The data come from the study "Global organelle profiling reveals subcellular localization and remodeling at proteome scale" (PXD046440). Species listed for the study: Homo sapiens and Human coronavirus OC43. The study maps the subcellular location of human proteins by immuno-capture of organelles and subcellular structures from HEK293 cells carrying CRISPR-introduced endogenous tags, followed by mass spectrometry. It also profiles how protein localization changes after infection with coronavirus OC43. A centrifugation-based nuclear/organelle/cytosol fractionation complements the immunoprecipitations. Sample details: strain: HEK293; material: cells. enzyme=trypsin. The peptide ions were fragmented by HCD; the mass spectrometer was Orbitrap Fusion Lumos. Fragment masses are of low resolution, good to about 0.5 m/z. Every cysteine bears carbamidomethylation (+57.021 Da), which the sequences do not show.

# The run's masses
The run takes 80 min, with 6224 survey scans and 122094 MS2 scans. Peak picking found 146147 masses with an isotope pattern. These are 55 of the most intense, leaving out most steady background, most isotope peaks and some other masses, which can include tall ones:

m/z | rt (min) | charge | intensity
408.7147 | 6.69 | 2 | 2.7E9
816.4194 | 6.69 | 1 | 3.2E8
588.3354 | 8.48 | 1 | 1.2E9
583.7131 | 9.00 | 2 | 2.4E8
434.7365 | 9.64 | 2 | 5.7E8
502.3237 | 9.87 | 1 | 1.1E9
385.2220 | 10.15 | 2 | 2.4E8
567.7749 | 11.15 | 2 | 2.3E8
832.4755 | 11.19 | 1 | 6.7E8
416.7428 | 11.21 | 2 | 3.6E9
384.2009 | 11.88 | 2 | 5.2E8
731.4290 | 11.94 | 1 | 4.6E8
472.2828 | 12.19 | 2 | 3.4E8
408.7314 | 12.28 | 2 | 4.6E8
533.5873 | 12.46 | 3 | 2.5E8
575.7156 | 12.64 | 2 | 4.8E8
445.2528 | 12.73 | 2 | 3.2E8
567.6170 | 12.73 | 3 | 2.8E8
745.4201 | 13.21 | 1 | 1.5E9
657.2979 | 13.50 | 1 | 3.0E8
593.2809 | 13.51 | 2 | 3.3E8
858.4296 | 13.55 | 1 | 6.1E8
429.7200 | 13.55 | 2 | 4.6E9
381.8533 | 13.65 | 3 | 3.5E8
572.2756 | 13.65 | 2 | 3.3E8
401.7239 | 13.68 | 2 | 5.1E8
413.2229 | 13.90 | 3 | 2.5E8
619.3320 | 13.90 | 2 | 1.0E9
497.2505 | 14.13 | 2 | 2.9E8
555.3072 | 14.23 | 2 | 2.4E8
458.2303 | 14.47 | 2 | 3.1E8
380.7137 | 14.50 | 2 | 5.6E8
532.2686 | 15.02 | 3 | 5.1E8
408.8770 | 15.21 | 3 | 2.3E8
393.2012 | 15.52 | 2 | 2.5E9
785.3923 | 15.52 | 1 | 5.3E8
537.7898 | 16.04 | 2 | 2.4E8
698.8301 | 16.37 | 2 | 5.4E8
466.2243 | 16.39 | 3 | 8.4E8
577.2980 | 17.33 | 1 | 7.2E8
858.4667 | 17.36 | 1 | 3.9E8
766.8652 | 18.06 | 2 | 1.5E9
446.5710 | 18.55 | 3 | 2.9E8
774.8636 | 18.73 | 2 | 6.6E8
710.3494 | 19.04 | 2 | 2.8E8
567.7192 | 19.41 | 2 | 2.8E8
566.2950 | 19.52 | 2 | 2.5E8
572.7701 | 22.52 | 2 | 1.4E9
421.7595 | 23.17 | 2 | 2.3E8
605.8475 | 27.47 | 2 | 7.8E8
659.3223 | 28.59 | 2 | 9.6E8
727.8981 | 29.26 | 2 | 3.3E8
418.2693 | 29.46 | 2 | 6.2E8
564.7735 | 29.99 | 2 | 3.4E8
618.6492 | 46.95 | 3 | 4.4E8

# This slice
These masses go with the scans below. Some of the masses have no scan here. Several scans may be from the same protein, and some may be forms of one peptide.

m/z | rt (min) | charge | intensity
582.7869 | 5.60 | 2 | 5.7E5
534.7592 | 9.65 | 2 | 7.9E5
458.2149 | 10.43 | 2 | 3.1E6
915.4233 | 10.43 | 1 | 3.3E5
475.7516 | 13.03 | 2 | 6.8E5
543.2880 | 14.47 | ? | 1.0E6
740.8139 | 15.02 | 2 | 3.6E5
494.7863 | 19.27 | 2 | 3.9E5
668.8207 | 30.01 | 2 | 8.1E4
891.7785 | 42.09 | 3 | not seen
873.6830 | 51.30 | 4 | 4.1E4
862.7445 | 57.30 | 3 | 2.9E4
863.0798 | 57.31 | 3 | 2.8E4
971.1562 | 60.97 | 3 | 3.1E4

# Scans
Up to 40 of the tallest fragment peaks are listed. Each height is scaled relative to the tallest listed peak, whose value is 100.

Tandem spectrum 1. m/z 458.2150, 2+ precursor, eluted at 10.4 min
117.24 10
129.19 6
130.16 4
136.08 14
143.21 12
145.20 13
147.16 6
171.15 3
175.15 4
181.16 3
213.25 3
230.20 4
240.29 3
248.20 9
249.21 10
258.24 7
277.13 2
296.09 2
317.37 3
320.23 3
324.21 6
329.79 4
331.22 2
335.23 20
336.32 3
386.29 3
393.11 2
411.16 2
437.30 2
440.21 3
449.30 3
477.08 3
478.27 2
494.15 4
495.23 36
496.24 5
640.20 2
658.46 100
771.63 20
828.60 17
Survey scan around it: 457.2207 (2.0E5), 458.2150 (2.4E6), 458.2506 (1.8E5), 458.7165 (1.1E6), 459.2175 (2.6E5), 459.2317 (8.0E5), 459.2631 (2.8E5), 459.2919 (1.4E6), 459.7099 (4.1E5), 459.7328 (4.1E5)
Proposed sequence: SGLYCSTK
Confidence: very high
Protein: Growth factor receptor-bound protein 10 (GRB10, Q13322)
Identified fragments: 117.24 -> a2, 129.19 -> y1-H2O, 136.08 -> immonium Y, 145.20 -> b2, 147.16 -> y1, 240.29 -> b3-H2O, 248.20 -> y2, 258.24 -> b3, 317.37 -> y3-H2O, 329.79 -> y5++, 335.23 -> y3, 386.29 -> y6++, 449.30 -> p-H2O++, 495.23 -> y4, 496.24 -> y4 iso1, 658.46 -> y5, 771.63 -> y6, 828.60 -> y7

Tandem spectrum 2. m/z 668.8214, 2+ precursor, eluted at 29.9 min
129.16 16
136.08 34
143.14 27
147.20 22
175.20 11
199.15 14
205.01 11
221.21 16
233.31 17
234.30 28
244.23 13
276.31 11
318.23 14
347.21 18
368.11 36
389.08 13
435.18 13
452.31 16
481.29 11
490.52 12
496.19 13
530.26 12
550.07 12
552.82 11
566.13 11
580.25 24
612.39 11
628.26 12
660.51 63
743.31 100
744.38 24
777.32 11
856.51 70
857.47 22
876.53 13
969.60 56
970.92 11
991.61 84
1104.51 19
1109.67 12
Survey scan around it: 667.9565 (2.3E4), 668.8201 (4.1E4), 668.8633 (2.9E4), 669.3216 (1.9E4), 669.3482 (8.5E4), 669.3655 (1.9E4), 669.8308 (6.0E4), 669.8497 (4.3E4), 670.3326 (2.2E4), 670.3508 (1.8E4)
Proposed sequence: YGM[Oxidation]LLYQNYR
Confidence: very high
Protein: Growth factor receptor-bound protein 10 (GRB10, Q13322)
Identified fragments: 175.20 -> y1, 221.21 -> b2, 368.11 -> b3, 435.18 -> y3-NH3, 452.31 -> y3, 481.29 -> b4, 580.25 -> y4, 743.31 -> y5, 744.38 -> y5 iso1, 856.51 -> y6, 857.47 -> y6 iso1, 969.60 -> y7

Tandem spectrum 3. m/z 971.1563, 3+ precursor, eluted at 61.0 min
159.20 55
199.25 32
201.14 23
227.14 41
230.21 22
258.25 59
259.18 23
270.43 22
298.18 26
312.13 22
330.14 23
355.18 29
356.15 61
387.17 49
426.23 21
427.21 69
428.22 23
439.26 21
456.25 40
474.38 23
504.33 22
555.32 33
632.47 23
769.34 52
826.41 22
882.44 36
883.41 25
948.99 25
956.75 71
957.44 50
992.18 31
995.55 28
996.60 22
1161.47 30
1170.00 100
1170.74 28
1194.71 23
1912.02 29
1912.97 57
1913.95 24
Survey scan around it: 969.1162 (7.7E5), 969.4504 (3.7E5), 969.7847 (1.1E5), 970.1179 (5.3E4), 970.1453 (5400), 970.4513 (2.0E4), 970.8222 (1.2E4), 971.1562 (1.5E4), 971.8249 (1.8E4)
Proposed sequence: WAESVPEEAPGFSNTSLIILHQLEDK via the M+1 peak
Confidence: moderate
Not ruled out: WAESVPEEAPGFSN[Deamidated]TSLIILHQLEDK [very low]
Protein: Nuclear pore complex protein Nup133 (NUP133, Q8WUM0)
Identified fragments under the best match: 159.20 -> immonium W, 230.21 -> a2, 258.25 -> b2, 387.17 -> b3, 456.25 -> b4-H2O, 474.38 -> b4, 504.33 -> y4, 555.32 -> b5-H2O or y9++, 769.34 -> y6, 882.44 -> y7, 883.41 -> y7 iso1, 956.75 -> y17++, 992.18 -> y18++, 995.55 -> y8, 996.60 -> y8 iso1, 1170.00 -> y21++, 1912.02 -> y17

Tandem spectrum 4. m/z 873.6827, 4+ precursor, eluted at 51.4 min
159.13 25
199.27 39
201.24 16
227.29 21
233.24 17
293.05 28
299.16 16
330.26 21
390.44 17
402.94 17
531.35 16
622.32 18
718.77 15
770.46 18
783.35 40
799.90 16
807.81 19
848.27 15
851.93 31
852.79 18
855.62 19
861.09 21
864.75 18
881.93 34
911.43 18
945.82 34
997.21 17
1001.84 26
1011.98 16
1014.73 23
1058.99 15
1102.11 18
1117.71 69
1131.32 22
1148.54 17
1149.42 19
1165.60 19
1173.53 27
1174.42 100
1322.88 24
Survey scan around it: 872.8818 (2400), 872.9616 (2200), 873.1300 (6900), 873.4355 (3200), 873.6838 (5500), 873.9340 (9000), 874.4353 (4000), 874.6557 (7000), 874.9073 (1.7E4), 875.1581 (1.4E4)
Proposed sequence: IIYEVDDPSLPNDEGITALHNAVCAGHTEIVK via the M+1 peak
Confidence: low
Not ruled out: IIYEVDDPSLPNDEGITALHN[Deamidated]AVCAGHTEIVK [very low]; IIYEVDDPSLPN[Deamidated]DEGITALHNAVCAGHTEIVK [very low]
Protein: Apoptosis-stimulating of p53 protein 2 (TP53BP2, Q13625)
Identified fragments under the best match: 199.27 -> a2, 227.29 -> b2, 390.44 -> b3, 718.77 -> y13++, 861.09 -> y16++, 881.93 -> y25+++, 945.82 -> b8 or y18++, 1014.73 -> y9, 1117.71 -> a10, 1173.53 -> y22++

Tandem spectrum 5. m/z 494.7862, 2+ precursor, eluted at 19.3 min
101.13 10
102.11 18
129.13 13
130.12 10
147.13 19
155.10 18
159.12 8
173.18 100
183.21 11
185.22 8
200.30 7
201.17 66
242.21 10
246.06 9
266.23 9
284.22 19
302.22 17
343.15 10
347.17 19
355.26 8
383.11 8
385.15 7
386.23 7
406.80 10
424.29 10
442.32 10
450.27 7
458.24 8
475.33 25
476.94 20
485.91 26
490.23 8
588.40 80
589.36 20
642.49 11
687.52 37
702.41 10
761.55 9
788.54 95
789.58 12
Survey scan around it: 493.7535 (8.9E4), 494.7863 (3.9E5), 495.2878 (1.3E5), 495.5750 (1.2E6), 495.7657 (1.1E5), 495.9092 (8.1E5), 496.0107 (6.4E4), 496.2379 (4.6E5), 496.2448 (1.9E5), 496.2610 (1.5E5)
Proposed sequence: AETVIQTVK
Confidence: very high
Protein: Protein DOP1A (DOP1A, Q5JWR5)
Identified fragments: 129.13 -> y1-H2O, 147.13 -> y1, 173.18 -> a2, 183.21 -> b2-H2O, 201.17 -> b2, 284.22 -> b3-H2O, 302.22 -> b3, 347.17 -> y3, 383.11 -> b4-H2O, 450.27 -> y8-H2O++, 475.33 -> y4, 485.91 -> p-H2O++, 588.40 -> y5, 589.36 -> y5 iso1, 642.49 -> b6, 687.52 -> y6, 788.54 -> y7, 789.58 -> y7 iso1

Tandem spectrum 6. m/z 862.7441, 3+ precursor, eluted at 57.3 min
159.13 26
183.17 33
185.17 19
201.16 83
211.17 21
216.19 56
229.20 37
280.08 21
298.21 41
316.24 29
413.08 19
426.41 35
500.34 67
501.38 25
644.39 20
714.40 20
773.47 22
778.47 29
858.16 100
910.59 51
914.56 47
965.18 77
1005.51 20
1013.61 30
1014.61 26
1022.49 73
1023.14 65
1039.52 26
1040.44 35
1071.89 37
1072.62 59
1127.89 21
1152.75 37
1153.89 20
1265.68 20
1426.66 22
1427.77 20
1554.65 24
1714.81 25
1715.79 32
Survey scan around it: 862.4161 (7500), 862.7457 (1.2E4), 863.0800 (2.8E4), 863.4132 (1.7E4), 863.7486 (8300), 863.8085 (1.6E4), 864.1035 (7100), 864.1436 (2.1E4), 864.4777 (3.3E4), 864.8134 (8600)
Proposed sequence: EVSQVDTICECLLEHEEQVLR
Confidence: very high
Protein: Nuclear pore complex protein Nup133 (NUP133, Q8WUM0)
Identified fragments: 201.16 -> a2, 211.17 -> b2-H2O, 229.20 -> b2, 298.21 -> b3-H2O, 316.24 -> b3, 644.39 -> y5, 773.47 -> y6, 858.16 -> y13++, 910.59 -> y7, 914.56 -> y14++, 965.18 -> y15++, 1013.61 -> y16-H2O++, 1022.49 -> y16++, 1039.52 -> y8, 1071.89 -> y17++, 1152.75 -> y9, 1153.89 -> y9 iso1, 1265.68 -> y10, 1714.81 -> y13, 1715.79 -> y13 iso1

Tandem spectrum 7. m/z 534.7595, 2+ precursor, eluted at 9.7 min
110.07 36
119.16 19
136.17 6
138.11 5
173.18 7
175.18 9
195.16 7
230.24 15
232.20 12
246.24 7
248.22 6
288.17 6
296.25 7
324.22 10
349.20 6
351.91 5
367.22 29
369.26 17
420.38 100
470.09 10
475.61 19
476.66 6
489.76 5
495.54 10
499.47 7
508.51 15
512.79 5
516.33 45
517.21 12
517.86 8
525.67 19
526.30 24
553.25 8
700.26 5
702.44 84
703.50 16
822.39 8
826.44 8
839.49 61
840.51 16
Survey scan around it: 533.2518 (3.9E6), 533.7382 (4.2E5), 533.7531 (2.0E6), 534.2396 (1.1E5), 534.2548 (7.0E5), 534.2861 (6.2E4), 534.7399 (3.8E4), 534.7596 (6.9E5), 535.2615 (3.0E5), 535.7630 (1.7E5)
Proposed sequence: TQHWFHGR
Confidence: very high
Protein: Growth factor receptor-bound protein 10 (GRB10, Q13322)
Identified fragments: 110.07 -> immonium H, 175.18 -> y1, 230.24 -> b2, 232.20 -> y2, 349.20 -> b3-H2O, 351.91 -> y5++, 367.22 -> b3, 369.26 -> y3, 420.38 -> y6++, 516.33 -> y4, 517.21 -> y4 iso1, 525.67 -> p-H2O++, 553.25 -> b4, 700.26 -> b5, 702.44 -> y5, 703.50 -> y5 iso1, 822.39 -> y6-NH3, 839.49 -> y6, 840.51 -> y6 iso1

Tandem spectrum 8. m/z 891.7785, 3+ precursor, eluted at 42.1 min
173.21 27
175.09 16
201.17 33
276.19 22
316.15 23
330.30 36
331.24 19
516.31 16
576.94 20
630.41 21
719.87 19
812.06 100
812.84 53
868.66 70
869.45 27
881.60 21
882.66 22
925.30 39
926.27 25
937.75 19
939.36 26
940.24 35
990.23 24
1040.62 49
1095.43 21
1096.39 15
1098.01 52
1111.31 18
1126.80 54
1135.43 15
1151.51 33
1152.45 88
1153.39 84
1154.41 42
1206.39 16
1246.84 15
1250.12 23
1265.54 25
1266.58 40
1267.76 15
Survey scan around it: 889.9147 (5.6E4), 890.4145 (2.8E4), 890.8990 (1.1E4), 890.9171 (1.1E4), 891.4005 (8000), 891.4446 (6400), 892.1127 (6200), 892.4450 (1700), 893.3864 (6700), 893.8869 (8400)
Proposed sequence: SSSCGDTELLGQ[Deamidated]ATLPVGSPSRPLSR
Confidence: moderate
Protein: Phospholipid transfer protein C2CD2L (C2CD2L, O14523), if the peptide is right
Identified fragments: 175.09 -> y1 or b2, 576.94 -> y11++ or b6-NH3, 719.87 -> y14++, 812.06 -> y16++ or y7, 868.66 -> y17++, 925.30 -> y18++, 939.36 -> y9-NH3, 990.23 -> y19++, 1040.62 -> y20++, 1098.01 -> y21++, 1126.80 -> y22++, 1135.43 -> y11-NH3, 1152.45 -> y11, 1206.39 -> b24++ or y23++, 1250.12 -> y24++ or b25++, 1265.54 -> y12

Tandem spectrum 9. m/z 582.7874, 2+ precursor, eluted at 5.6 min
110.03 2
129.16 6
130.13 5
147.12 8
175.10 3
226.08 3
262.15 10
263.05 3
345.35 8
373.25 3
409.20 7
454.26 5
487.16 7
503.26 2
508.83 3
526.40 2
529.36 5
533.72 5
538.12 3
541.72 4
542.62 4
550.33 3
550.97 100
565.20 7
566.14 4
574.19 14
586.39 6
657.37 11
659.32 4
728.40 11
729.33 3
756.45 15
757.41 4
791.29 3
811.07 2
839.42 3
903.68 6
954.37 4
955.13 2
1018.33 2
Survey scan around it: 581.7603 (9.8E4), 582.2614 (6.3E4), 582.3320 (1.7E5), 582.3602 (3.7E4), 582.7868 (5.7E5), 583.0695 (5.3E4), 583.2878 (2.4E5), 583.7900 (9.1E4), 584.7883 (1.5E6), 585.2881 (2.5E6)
Proposed sequence: RNSEVAVM[Oxidation]DK
Confidence: very high
Protein: Apoptosis-stimulating of p53 protein 2 (TP53BP2, Q13625)
Identified fragments: 147.12 -> y1, 262.15 -> y2, 409.20 -> y3, 487.16 -> b4, 586.39 -> b5, 657.37 -> b6, 728.40 -> a7, 756.45 -> b7, 757.41 -> b7 iso1

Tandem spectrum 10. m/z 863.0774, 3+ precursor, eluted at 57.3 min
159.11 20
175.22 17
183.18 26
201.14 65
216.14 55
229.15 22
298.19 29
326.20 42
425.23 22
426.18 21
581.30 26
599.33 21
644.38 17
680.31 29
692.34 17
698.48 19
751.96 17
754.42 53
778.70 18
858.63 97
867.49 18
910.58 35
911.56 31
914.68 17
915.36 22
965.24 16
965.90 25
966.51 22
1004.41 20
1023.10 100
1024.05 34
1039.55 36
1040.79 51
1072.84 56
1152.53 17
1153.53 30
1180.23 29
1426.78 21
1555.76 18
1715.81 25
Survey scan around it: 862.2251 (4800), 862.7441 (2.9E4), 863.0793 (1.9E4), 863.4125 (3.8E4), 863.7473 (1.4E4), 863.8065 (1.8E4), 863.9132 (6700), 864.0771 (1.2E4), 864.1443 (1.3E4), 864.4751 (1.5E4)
Proposed sequence: no peptide assigned

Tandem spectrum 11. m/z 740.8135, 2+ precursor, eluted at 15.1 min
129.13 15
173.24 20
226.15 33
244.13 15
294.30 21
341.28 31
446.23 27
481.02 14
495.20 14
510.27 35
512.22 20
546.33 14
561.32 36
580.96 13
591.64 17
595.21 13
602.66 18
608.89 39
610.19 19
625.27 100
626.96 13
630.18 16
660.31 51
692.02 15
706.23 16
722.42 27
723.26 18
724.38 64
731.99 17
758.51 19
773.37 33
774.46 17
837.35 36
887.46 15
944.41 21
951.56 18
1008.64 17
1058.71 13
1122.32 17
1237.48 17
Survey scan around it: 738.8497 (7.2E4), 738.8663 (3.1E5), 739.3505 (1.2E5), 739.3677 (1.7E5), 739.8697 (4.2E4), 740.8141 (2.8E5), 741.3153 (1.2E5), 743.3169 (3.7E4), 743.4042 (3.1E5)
Proposed sequence: ENDNGNLVDSEM[Oxidation]K
Confidence: very high
Protein: M-phase inducer phosphatase 3 (CDC25C, P30307)
Identified fragments: 129.13 -> y1-H2O, 226.15 -> b2-H2O, 244.13 -> b2, 294.30 -> y2, 341.28 -> b3-H2O, 510.27 -> y4, 512.22 -> b5-H2O, 625.27 -> y5, 724.38 -> y6, 731.99 -> p-H2O++, 837.35 -> y7, 951.56 -> y8, 1008.64 -> y9, 1058.71 -> b10, 1122.32 -> y10, 1237.48 -> y11

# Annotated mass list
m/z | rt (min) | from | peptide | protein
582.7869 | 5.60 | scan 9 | RNSEVAVM[Oxidation]DK | TP53BP2
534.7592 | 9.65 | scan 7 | TQHWFHGR | GRB10
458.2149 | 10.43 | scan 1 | SGLYCSTK | GRB10
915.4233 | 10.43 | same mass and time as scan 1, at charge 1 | SGLYCSTK | GRB10
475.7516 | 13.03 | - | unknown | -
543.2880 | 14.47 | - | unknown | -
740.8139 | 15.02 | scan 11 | ENDNGNLVDSEM[Oxidation]K | CDC25C
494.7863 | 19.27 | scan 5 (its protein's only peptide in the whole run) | AETVIQTVK | DOP1A (rests on one peptide)
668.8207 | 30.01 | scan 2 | YGM[Oxidation]LLYQNYR | GRB10
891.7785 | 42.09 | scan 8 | SSSCGDTELLGQ[Deamidated]ATLPVGSPSRPLSR (uncertain) | C2CD2L, if the peptide is right
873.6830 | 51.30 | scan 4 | IIYEVDDPSLPNDEGITALHNAVCAGHTEIVK via the M+1 peak (modification uncertain) | TP53BP2
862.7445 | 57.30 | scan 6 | EVSQVDTICECLLEHEEQVLR | NUP133
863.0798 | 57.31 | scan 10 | unknown | -
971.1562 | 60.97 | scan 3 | WAESVPEEAPGFSNTSLIILHQLEDK via the M+1 peak (uncertain) | NUP133

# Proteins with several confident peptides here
- Scans 1, 2 and 7: 3 peptides of Growth factor receptor-bound protein 10 (GRB10, Q13322). These scans cover residues 317-324, 399-408 and 490-497 of its 594 residues.
- Scans 3 and 6: 2 peptides of Nuclear pore complex protein Nup133 (NUP133, Q8WUM0). These scans cover residues 579-604 and 692-712 of its 1156 residues.
- Scans 4 and 9: 2 peptides of Apoptosis-stimulating of p53 protein 2 (TP53BP2, Q13625). These scans cover residues 294-303 and 945-976 of its 1128 residues.